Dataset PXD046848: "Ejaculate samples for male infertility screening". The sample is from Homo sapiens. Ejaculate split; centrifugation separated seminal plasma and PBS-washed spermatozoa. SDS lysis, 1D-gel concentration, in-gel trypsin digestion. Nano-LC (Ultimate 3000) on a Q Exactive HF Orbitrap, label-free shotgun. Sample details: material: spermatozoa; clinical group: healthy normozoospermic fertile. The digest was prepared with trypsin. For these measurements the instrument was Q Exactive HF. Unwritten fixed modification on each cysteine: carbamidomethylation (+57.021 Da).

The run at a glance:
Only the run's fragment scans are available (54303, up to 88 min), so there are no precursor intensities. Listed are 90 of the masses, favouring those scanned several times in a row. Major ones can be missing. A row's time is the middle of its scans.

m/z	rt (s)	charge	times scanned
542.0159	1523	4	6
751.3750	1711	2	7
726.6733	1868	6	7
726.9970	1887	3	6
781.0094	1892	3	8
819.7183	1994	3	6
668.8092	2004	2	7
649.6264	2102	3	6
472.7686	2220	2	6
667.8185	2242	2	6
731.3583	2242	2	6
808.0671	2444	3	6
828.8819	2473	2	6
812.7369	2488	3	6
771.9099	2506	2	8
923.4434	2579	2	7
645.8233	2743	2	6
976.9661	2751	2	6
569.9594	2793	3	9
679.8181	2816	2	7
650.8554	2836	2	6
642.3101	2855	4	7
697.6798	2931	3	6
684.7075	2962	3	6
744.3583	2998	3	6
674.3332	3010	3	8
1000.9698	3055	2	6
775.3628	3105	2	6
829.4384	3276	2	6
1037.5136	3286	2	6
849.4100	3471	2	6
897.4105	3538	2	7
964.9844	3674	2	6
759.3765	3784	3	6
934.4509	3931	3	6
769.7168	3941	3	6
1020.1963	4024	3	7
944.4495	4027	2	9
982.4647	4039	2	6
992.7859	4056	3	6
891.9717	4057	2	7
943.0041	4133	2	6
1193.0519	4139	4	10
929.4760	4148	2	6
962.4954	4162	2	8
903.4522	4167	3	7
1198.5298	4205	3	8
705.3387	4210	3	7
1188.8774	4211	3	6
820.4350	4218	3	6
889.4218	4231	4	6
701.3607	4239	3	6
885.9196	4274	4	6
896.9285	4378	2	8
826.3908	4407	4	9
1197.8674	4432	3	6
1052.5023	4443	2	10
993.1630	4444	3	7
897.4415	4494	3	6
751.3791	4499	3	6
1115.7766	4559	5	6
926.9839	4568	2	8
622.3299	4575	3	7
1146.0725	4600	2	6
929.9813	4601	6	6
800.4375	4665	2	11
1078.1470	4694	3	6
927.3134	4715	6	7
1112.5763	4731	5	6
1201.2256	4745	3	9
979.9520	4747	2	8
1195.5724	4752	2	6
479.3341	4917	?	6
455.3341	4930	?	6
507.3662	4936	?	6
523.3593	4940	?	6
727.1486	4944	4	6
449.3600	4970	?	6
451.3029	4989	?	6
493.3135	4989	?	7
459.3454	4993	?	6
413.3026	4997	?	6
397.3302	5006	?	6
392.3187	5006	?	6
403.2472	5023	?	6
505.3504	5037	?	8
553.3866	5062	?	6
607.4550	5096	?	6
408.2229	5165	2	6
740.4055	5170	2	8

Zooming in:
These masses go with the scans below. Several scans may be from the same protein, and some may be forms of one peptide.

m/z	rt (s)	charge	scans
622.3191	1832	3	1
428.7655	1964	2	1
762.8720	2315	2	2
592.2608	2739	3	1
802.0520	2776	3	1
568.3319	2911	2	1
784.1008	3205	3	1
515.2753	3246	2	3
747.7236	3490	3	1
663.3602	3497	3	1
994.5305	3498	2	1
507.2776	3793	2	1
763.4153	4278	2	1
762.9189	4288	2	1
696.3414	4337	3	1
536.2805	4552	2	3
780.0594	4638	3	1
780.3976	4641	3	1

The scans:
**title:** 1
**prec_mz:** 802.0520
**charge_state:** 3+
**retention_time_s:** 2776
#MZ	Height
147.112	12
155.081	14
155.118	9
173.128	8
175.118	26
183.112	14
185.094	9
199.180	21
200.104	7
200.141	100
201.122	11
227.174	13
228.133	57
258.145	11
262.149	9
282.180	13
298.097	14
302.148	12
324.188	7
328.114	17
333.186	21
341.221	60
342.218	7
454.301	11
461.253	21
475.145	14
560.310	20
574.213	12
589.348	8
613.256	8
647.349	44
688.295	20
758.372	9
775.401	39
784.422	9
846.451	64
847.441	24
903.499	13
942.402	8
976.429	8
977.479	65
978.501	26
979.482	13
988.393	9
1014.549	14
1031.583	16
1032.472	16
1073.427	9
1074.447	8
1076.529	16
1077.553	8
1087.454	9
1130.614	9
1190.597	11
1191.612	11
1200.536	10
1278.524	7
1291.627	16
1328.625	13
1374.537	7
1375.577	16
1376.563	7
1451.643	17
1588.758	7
ID: NLLLMACHCTNVMAQSVQASR
Estimated confidence: 0.99
Marked peaks: {"175.118": "y(1)", "199.180": "internal-LL-CO", "200.104": "internal-AQ", "200.141": "a(2)", "227.174": "internal-LL", "228.133": "b(2)", "262.149": "y(2)", "298.097": "internal-CH", "324.188": "b(3)-NH3", "333.186": "y(3)", "341.221": "b(3)", "454.301": "b(4)", "461.253": "y(4)", "560.310": "y(5)", "647.349": "y(6)", "758.372": "y(7)-NH3", "775.401": "y(7)", "846.451": "y(8)", "977.479": "y(9)", "1032.472": "y(18)++", "1190.597": "y(11)", "1291.627": "y(12)", "1588.758": "y(14)"}

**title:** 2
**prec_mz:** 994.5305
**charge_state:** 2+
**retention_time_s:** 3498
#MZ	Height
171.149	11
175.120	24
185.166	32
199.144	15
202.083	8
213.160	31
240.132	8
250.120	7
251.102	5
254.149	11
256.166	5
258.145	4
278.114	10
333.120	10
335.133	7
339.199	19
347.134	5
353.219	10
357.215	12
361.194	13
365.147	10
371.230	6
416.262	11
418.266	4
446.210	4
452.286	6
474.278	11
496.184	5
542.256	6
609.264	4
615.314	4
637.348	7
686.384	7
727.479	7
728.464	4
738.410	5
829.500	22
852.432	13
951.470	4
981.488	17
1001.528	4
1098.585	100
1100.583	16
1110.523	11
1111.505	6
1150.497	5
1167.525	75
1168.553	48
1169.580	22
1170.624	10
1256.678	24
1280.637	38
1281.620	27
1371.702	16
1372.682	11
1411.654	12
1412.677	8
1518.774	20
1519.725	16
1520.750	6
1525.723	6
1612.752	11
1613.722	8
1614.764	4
ID: VVGTIFDSAPGDSNLVGALR
Estimated confidence: 0.99
Marked peaks: {"171.149": "a(2)", "175.120": "y(1)", "199.144": "b(2)", "256.166": "b(3)", "258.145": "internal-VGT", "339.199": "b(4)-H2O", "357.215": "b(4)", "371.230": "internal-VGTI", "416.262": "y(4)", "452.286": "b(5)-H2O", "829.500": "y(8)", "1001.528": "y(10)", "1098.585": "y(11)", "1256.678": "y(13)", "1371.702": "y(14)", "1518.774": "y(15)"}
Probable second peptide in the scan: VLYSNMLGEENTYLWR, 2+, precursor 994.47. Ions: b(2) 213.160, y(4) 637.348, y(7) 981.488, y(8) 1110.523, y(10) 1280.637, y(12) 1525.723, y(13) 1612.752

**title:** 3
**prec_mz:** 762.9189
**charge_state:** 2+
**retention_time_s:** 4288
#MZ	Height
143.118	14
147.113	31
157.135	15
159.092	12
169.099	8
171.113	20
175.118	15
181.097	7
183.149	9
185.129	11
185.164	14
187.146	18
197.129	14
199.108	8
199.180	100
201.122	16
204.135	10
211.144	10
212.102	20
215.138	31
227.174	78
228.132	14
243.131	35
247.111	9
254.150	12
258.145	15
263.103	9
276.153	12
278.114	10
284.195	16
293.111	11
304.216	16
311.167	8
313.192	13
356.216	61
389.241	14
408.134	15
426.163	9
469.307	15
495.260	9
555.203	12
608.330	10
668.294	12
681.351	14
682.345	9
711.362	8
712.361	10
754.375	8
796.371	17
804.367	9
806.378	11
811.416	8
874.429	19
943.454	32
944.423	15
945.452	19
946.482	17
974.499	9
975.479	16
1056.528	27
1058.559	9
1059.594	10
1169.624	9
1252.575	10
ID: LLELLFDYEIEK
Estimated confidence: 0.90
Marked peaks: {"147.113": "y(1)", "199.180": "a(2)", "227.174": "b(2)", "258.145": "y(2)-H2O", "276.153": "y(2)", "356.216": "b(3)", "389.241": "y(3)", "469.307": "b(4)", "681.351": "y(5)", "796.371": "y(6)", "943.454": "y(7)", "1056.528": "y(8)", "1169.624": "y(9)"}

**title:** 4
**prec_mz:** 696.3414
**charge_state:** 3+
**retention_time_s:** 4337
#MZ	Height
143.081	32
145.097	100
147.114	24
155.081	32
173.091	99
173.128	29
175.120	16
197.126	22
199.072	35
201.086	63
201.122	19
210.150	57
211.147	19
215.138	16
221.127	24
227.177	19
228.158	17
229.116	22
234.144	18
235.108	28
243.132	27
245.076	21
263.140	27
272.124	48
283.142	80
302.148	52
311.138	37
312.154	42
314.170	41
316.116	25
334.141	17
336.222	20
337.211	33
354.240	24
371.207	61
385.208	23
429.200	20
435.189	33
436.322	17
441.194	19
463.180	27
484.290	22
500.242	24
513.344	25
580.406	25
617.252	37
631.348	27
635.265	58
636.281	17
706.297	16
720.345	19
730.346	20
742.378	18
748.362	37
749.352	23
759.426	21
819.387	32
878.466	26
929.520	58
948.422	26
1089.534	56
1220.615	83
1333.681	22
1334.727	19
ID: ATFYAAEIMCGLQFLHSK
Estimated confidence: 0.99
Marked peaks: {"145.097": "a(2)", "147.114": "y(1)", "155.081": "b(2)-H2O", "173.091": "b(2)", "234.144": "y(2)", "272.124": "internal-AAE", "302.148": "b(3)-H2O", "314.170": "internal-AEI", "371.207": "y(3)", "385.208": "internal-AAEI", "435.189": "internal-YAAE", "484.290": "y(4)", "631.348": "y(5)", "742.378": "y(6)-NH3", "759.426": "y(6)", "929.520": "y(8)", "1089.534": "y(9)", "1220.615": "y(10)", "1333.681": "y(11)"}

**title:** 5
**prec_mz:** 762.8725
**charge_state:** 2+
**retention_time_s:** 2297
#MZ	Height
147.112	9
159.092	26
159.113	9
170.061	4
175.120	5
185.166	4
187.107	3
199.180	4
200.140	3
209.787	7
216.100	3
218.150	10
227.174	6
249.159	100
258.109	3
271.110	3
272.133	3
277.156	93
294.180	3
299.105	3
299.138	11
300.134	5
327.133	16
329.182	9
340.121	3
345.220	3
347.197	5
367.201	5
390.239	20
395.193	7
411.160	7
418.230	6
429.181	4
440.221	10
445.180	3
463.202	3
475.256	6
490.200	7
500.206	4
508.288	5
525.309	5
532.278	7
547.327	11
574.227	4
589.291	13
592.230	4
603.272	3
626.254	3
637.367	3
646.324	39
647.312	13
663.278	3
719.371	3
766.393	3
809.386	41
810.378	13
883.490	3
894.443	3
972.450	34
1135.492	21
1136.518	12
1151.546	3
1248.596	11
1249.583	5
ID: YLLYYYGGGGAEAK
Estimated confidence: 0.99
Marked peaks: {"147.112": "y(1)", "200.140": "y(2)-H2O", "218.150": "y(2)", "249.159": "a(2)", "258.109": "internal-GAE", "277.156": "b(2)", "299.138": "internal-YY-CO", "327.133": "internal-YY", "329.182": "y(3)-H2O", "347.197": "y(3)", "390.239": "b(3)", "418.230": "y(4)", "440.221": "internal-LYY", "475.256": "y(5)", "490.200": "internal-YYY", "532.278": "y(6)", "589.291": "y(7)", "646.324": "y(8)", "809.386": "y(9)", "972.450": "y(10)", "1135.492": "y(11)", "1248.596": "y(12)"}

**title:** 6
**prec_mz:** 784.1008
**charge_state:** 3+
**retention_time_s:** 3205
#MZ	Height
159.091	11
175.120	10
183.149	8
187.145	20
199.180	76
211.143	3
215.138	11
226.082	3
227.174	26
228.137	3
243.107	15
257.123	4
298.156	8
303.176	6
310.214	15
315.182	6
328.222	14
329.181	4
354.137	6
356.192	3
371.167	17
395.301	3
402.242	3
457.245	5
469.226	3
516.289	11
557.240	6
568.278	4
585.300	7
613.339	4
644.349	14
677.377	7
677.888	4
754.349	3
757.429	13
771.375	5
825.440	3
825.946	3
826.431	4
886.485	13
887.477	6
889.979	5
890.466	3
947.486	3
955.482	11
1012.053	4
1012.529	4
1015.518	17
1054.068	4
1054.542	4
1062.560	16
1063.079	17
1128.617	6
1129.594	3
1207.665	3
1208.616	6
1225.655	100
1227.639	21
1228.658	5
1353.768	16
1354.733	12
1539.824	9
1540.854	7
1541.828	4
ID: LITINQQWKPIEELQNVQR
Estimated confidence: 0.99
Marked peaks: {"159.091": "imm. W", "175.120": "y(1)", "183.149": "internal-PI-CO", "187.145": "internal-IT-CO", "199.180": "a(2)", "211.143": "internal-PI", "215.138": "internal-IT", "227.174": "b(2)", "243.107": "internal-NQ", "257.123": "internal-QQ", "303.176": "y(2)", "310.214": "b(3)-H2O", "315.182": "internal-WK", "328.222": "b(3)", "329.181": "internal-TIN", "356.192": "internal-INQ", "371.167": "internal-NQQ", "402.242": "y(3)", "469.226": "internal-PIEE", "516.289": "y(4)", "613.339": "y(10)++", "644.349": "y(5)", "677.377": "y(11)++", "757.429": "y(6)", "825.440": "y(13)-H2O++", "825.946": "y(13)-NH3++", "886.485": "y(7)", "889.979": "y(14)-NH3++", "955.482": "y(15)++", "1012.053": "y(16)++", "1015.518": "y(8)", "1054.068": "y(17)-NH3++", "1062.560": "y(17)++", "1128.617": "y(9)", "1207.665": "y(10)-H2O", "1208.616": "y(10)-NH3", "1225.655": "y(10)", "1353.768": "y(11)", "1539.824": "y(12)"}

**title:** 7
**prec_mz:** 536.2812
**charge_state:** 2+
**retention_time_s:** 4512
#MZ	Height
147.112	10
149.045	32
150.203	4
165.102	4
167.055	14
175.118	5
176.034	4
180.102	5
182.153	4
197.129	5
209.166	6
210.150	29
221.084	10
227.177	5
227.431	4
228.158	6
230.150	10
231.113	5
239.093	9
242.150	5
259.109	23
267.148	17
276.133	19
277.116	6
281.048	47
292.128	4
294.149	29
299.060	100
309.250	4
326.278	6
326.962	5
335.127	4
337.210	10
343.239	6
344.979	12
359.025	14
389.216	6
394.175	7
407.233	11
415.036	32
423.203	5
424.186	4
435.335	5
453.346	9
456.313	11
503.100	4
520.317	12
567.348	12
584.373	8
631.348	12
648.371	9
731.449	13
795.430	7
ID: (ac)-SFFQLLM(ox)K
Estimated confidence: 0.99
Marked peaks: {"147.112": "y(1)", "230.150": "y(2)-CH4SO", "259.109": "b(2)-H2O", "277.116": "b(2)", "294.149": "y(2)", "407.233": "y(3)", "424.186": "b(3)", "456.313": "y(4)-CH4SO", "520.317": "y(4)", "584.373": "y(5)-CH4SO", "631.348": "y(5)-NH3", "648.371": "y(5)", "795.430": "y(6)"}

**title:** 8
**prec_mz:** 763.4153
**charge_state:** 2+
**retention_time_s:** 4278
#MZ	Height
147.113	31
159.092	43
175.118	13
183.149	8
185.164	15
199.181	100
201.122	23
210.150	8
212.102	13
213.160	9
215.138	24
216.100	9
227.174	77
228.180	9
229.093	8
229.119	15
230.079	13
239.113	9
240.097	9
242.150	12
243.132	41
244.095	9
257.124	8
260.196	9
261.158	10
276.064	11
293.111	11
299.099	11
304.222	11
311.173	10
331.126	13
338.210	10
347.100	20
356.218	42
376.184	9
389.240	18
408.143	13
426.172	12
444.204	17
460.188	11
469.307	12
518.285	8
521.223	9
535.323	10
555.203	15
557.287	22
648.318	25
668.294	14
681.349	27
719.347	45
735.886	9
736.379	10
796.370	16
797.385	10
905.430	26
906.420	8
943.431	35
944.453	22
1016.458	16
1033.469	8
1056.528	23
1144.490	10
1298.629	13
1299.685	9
ID: LLELLFDYEIEK picked at isotope +1
Estimated confidence: 0.99
Marked peaks: {"147.113": "y(1)", "199.181": "a(2)", "227.174": "b(2)", "338.210": "b(3)-H2O", "356.218": "b(3)", "376.184": "internal-LFD", "389.240": "y(3)", "408.143": "internal-DYE", "469.307": "b(4)", "518.285": "y(4)", "521.223": "internal-DYEI", "681.349": "y(5)", "796.370": "y(6)", "943.431": "y(7)", "1056.528": "y(8)", "1298.629": "y(10)"}

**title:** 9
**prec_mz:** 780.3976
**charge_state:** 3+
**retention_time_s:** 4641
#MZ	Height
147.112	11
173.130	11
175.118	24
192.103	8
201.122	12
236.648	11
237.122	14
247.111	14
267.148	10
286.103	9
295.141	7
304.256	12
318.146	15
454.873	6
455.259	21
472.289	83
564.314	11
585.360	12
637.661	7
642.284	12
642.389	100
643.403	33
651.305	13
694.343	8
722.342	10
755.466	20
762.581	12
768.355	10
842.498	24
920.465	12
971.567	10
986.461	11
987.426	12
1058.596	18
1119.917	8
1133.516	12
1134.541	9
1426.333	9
ID: YTAPWHMVFFSESLGIPSLR picked at isotope +1
Estimated confidence: 0.99
Marked peaks: {"175.118": "y(1)", "201.122": "internal-SL", "236.648": "y(4)++", "237.122": "a(2)", "247.111": "b(2)-H2O", "267.148": "internal-FF-CO", "295.141": "internal-FF", "318.146": "b(3)-H2O", "455.259": "y(4)-NH3", "472.289": "y(4)", "585.360": "y(5)", "642.389": "y(6)", "651.305": "internal-PWHMV", "755.466": "y(7)", "842.498": "y(8)", "971.567": "y(9)", "986.461": "b(8)", "1058.596": "y(10)", "1133.516": "b(9)"}

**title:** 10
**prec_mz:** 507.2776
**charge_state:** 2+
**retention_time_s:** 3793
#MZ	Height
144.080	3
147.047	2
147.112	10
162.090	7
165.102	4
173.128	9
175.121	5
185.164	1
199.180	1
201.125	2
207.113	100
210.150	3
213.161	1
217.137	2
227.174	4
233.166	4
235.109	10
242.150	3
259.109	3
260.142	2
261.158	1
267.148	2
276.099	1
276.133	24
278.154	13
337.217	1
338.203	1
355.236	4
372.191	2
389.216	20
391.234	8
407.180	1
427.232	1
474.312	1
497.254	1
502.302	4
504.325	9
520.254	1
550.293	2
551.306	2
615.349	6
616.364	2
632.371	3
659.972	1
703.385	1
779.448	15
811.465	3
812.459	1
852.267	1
ID: SFFQLLMK
Estimated confidence: 0.99
Marked peaks: {"147.112": "y(1)", "199.180": "internal-LL-CO", "207.113": "a(2)", "227.174": "internal-LL", "235.109": "b(2)", "242.150": "internal-QL", "260.142": "y(2)-H2O", "276.133": "internal-FQ", "278.154": "y(2)", "355.236": "internal-QLL", "389.216": "internal-FQL", "391.234": "y(3)", "502.302": "internal-FQLL", "504.325": "y(4)", "615.349": "y(5)-NH3", "632.371": "y(5)", "779.448": "y(6)"}

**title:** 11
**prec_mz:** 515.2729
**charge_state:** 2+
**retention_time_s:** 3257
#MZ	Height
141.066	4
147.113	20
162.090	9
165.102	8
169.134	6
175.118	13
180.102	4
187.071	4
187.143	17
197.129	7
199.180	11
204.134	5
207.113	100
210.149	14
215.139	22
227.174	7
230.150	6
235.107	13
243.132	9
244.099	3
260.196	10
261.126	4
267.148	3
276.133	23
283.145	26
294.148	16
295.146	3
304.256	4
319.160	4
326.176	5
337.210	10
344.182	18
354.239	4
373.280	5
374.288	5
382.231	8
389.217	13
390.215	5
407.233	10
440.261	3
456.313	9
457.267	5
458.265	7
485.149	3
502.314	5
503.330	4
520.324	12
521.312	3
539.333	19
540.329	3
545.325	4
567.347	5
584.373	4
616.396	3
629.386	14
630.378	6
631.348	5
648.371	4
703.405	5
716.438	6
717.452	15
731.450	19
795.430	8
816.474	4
Relative to scan 10, the neutral mass is about 15.99 Da heavier. The peaks in common include that scan's b(2) and y(1). Moved by the same mass: scan 10's y(2) to 294.148, y(3) to 407.233, y(4) to 520.324, y(5) to 648.371, y(6) to 795.430.
ID: SFFQLLM(ox)K
Estimated confidence: 0.90
Marked peaks: {"147.113": "y(1)", "207.113": "a(2)", "230.150": "y(2)-CH4SO", "235.107": "b(2)", "294.148": "y(2)", "389.217": "internal-FQL", "407.233": "y(3)", "520.324": "y(4)", "584.373": "y(5)-CH4SO", "631.348": "y(5)-NH3", "648.371": "y(5)", "795.430": "y(6)"}

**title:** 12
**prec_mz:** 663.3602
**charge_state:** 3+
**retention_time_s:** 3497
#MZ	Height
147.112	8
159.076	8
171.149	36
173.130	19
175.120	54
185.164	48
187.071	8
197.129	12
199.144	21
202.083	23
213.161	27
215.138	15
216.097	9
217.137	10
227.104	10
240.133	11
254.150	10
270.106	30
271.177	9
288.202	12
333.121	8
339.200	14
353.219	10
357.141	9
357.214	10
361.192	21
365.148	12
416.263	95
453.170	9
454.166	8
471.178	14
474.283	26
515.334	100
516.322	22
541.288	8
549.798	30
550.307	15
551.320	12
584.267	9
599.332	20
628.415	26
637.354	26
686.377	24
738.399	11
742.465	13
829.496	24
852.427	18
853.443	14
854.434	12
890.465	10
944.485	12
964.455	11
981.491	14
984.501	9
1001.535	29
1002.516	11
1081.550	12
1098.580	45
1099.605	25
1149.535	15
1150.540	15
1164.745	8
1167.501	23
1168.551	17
Same neutral mass as scan 2, at another charge and at about the same time. Shared peaks include that scan's b(2), b(4), y(1), y(4), y(8), y(10) and y(11).
ID: VVGTIFDSAPGDSNLVGALR
Estimated confidence: 0.90
Marked peaks: {"159.076": "internal-GT", "171.149": "a(2)", "175.120": "y(1)", "185.164": "internal-LV-CO", "197.129": "internal-TI-H2O", "199.144": "b(2)", "202.083": "internal-SN", "213.161": "internal-LV", "215.138": "internal-TI", "271.177": "y(2)-NH3", "288.202": "y(2)", "339.200": "b(4)-H2O", "357.141": "internal-PGDS", "357.214": "b(4)", "416.263": "y(4)", "515.334": "y(5)", "541.288": "y(11)-NH3++", "549.798": "y(11)++", "584.267": "internal-PGDSNL", "628.415": "y(6)", "742.465": "y(7)", "829.496": "y(8)", "890.465": "b(9)", "984.501": "y(10)-NH3", "1001.535": "y(10)", "1081.550": "y(11)-NH3", "1098.580": "y(11)"}

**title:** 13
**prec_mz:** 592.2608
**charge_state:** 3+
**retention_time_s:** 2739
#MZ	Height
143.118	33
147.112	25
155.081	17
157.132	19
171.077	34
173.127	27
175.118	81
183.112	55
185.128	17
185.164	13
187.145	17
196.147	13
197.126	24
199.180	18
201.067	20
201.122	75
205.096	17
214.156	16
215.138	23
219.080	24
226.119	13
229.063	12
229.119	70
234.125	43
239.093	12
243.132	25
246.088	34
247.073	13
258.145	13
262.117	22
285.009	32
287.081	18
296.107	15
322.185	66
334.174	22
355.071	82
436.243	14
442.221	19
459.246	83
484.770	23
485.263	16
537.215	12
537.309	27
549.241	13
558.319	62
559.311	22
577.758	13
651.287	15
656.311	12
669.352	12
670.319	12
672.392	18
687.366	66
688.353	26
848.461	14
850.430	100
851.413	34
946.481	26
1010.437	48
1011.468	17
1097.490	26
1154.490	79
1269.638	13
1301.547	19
ID: LDMNFGSCYEVHFR
Estimated confidence: 0.99
Marked peaks: {"175.118": "y(1)", "201.122": "a(2)", "205.096": "internal-FG", "219.080": "internal-DM-CO", "229.119": "b(2)", "234.125": "internal-NF-CO", "246.088": "internal-MN", "247.073": "internal-DM", "262.117": "internal-NF", "322.185": "y(2)", "442.221": "y(3)-NH3", "459.246": "y(3)", "549.241": "y(8)++", "558.319": "y(4)", "577.758": "y(9)++", "651.287": "y(10)++", "669.352": "y(5)-H2O", "670.319": "y(5)-NH3", "687.366": "y(5)", "850.430": "y(6)", "1010.437": "y(7)", "1097.490": "y(8)", "1154.490": "y(9)"}

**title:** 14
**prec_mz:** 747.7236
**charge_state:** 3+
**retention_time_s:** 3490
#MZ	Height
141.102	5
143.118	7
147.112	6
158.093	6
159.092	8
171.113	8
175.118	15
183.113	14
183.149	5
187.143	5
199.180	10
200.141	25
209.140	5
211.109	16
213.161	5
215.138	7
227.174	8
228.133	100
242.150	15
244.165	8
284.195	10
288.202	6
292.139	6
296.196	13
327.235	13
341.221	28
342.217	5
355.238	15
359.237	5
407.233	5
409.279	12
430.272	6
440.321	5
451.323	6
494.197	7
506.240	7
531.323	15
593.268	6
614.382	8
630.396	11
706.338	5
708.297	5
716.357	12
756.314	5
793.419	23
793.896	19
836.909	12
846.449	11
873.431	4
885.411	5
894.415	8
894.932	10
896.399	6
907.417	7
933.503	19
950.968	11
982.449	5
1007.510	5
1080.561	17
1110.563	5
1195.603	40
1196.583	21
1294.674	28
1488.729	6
ID: INLIDSPGHVDFSSEVTAALR
Estimated confidence: 0.99
Marked peaks: {"158.093": "y(1)-NH3", "175.118": "y(1)", "199.180": "internal-LI-CO", "200.141": "a(2)", "211.109": "b(2)-NH3", "227.174": "internal-LI", "228.133": "b(2)", "288.202": "y(2)", "292.139": "internal-PGH", "341.221": "b(3)", "342.217": "y(3)-NH3", "359.237": "y(3)", "430.272": "y(4)", "531.323": "y(5)", "630.396": "y(6)", "716.357": "y(13)++", "793.419": "b(8)-NH3", "836.909": "y(16)++", "846.449": "y(8)", "885.411": "y(17)-H2O++", "894.415": "y(17)++", "933.503": "y(9)", "950.968": "y(18)++", "1007.510": "y(19)++", "1080.561": "y(10)", "1195.603": "y(11)", "1294.674": "y(12)", "1488.729": "y(14)"}

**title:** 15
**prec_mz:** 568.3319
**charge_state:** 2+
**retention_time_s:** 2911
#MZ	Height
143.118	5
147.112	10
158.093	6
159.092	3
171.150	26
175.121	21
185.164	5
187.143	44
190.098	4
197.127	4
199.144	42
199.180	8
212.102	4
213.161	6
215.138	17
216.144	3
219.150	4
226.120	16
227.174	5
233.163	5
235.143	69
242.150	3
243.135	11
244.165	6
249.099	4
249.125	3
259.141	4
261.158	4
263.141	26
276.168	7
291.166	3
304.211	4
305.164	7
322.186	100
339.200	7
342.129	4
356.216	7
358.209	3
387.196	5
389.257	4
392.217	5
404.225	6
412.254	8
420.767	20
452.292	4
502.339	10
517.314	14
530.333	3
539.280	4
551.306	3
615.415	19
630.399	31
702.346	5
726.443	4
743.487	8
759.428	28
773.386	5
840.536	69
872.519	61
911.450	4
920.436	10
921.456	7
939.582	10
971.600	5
ID: YVLELLQTR picked at isotope +1
Estimated confidence: 0.99
Marked peaks: {"158.093": "y(1)-NH3", "175.121": "y(1)", "235.143": "a(2)", "259.141": "y(2)-NH3", "263.141": "b(2)", "276.168": "y(2)", "358.209": "b(3)-H2O", "387.196": "y(3)-NH3", "404.225": "y(3)", "517.314": "y(4)", "630.399": "y(5)", "759.428": "y(6)", "872.519": "y(7)", "971.600": "y(8)"}

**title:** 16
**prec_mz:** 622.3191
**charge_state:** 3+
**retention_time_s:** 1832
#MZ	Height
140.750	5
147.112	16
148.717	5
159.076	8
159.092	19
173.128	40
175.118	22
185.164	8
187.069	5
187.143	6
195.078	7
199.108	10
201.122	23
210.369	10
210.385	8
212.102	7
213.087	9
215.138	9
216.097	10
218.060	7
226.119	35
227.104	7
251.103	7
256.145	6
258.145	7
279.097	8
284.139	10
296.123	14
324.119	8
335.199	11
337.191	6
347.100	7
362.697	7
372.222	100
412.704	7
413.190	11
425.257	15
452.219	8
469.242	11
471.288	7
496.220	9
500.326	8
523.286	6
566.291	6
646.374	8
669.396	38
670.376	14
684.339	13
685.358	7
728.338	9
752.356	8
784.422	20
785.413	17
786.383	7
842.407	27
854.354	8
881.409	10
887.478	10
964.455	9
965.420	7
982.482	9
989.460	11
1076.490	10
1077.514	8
ID: KNPEPWETVDPTVPQK
Estimated confidence: 0.99
Marked peaks: {"147.112": "y(1)", "159.092": "imm. W", "226.119": "b(2)-NH3", "258.145": "y(2)-NH3", "335.199": "y(6)++", "372.222": "y(3)", "452.219": "b(4)-NH3", "469.242": "b(4)", "471.288": "y(4)", "523.286": "internal-PTVPQ", "566.291": "b(5)", "669.396": "y(6)", "784.422": "y(7)", "881.409": "b(7)", "964.455": "b(8)-H2O", "965.420": "b(8)-NH3", "982.482": "b(8)"}

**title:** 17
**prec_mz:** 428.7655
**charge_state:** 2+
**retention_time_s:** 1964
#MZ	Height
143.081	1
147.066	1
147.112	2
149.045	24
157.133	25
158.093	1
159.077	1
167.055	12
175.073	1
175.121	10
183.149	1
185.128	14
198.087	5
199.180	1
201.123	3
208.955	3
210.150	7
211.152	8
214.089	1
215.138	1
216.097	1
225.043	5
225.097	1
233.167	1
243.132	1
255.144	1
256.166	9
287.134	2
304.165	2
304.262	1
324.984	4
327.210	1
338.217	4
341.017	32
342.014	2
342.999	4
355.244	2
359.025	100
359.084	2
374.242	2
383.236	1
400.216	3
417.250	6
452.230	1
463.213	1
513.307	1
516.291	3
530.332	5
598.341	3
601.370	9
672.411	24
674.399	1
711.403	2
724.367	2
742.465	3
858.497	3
ID: ALAAILER
Estimated confidence: 0.99
Marked peaks: {"157.133": "a(2)", "158.093": "y(1)-NH3", "175.121": "y(1)", "185.128": "b(2)", "256.166": "b(3)", "287.134": "y(2)-NH3", "304.165": "y(2)", "327.210": "b(4)", "400.216": "y(3)-NH3", "417.250": "y(3)", "513.307": "y(4)-NH3", "530.332": "y(4)", "601.370": "y(5)", "672.411": "y(6)"}

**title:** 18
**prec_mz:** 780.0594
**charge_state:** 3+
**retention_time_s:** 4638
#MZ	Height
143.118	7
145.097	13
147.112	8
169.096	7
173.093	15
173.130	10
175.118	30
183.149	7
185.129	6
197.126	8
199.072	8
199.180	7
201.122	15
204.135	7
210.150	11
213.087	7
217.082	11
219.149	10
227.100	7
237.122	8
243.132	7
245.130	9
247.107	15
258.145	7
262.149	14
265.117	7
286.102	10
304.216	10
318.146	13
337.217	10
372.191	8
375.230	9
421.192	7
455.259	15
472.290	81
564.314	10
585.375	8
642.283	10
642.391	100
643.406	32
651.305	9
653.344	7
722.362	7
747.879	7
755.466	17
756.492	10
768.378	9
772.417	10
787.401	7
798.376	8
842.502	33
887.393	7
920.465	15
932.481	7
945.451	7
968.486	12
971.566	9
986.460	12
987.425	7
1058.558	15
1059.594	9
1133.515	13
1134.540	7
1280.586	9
ID: YTAPWHMVFFSESLGIPSLR
Estimated confidence: 0.99
Marked peaks: {"169.096": "internal-AP", "175.118": "y(1)", "199.072": "internal-SE-H2O", "201.122": "internal-SL", "217.082": "internal-SE", "237.122": "a(2)", "247.107": "b(2)-H2O", "258.145": "internal-SLG", "265.117": "b(2)", "318.146": "b(3)-H2O", "375.230": "y(3)", "455.259": "y(4)-NH3", "472.290": "y(4)", "585.375": "y(5)", "642.391": "y(6)", "651.305": "internal-PWHMV", "755.466": "y(7)", "798.376": "internal-PWHMVF", "842.502": "y(8)", "887.393": "b(7)", "971.566": "y(9)", "986.460": "b(8)", "1133.515": "b(9)", "1280.586": "b(10)"}

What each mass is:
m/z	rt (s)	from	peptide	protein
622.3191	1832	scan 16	KNPEPWETVDPTVPQK	NMES1
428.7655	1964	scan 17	ALAAILER	TMEM53
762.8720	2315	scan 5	YLLYYYGGGGAEAK	MPC1L
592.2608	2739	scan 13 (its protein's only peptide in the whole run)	LDMNFGSCYEVHFR	SPINT4 (rests on one peptide)
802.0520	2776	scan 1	NLLLMACHCTNVMAQSVQASR	MPC1L
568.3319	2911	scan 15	YVLELLQTR picked at isotope +1	TMEM53
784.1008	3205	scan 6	LITINQQWKPIEELQNVQR	NMES1
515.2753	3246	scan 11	SFFQLLM(ox)K	NMES1
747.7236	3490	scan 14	INLIDSPGHVDFSSEVTAALR	EEF2
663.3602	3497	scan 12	VVGTIFDSAPGDSNLVGALR	TMEM53
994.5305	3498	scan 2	VVGTIFDSAPGDSNLVGALR	TMEM53
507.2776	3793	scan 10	SFFQLLMK	NMES1
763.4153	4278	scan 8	LLELLFDYEIEK picked at isotope +1	TMEM53
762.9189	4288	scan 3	LLELLFDYEIEK	TMEM53
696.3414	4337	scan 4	ATFYAAEIMCGLQFLHSK	PRKCD
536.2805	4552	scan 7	(ac)-SFFQLLM(ox)K	NMES1
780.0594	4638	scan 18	YTAPWHMVFFSESLGIPSLR	TMEM53
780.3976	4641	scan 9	YTAPWHMVFFSESLGIPSLR picked at isotope +1	TMEM53

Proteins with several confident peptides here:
- Scans 1 and 5: 2 peptides of Mitochondrial pyruvate carrier 1-like protein (MPC1L, P0DKB6). These scans cover residues 79-113 of its 136 residues.
- Scans 2, 3, 8, 9, 12, 15, 17 and 18: 5 peptides of Transmembrane protein 53 (TMEM53, Q6P2H8). These scans cover residues 68-87, 93-104, 122-130 and 137-164 of its 277 residues.
- Scans 6, 7, 10, 11 and 16: 3 peptides of Normal mucosa of esophagus-specific gene 1 protein (NMES1, Q9C002). These scans cover residues 2-9 and 46-80 of its 83 residues.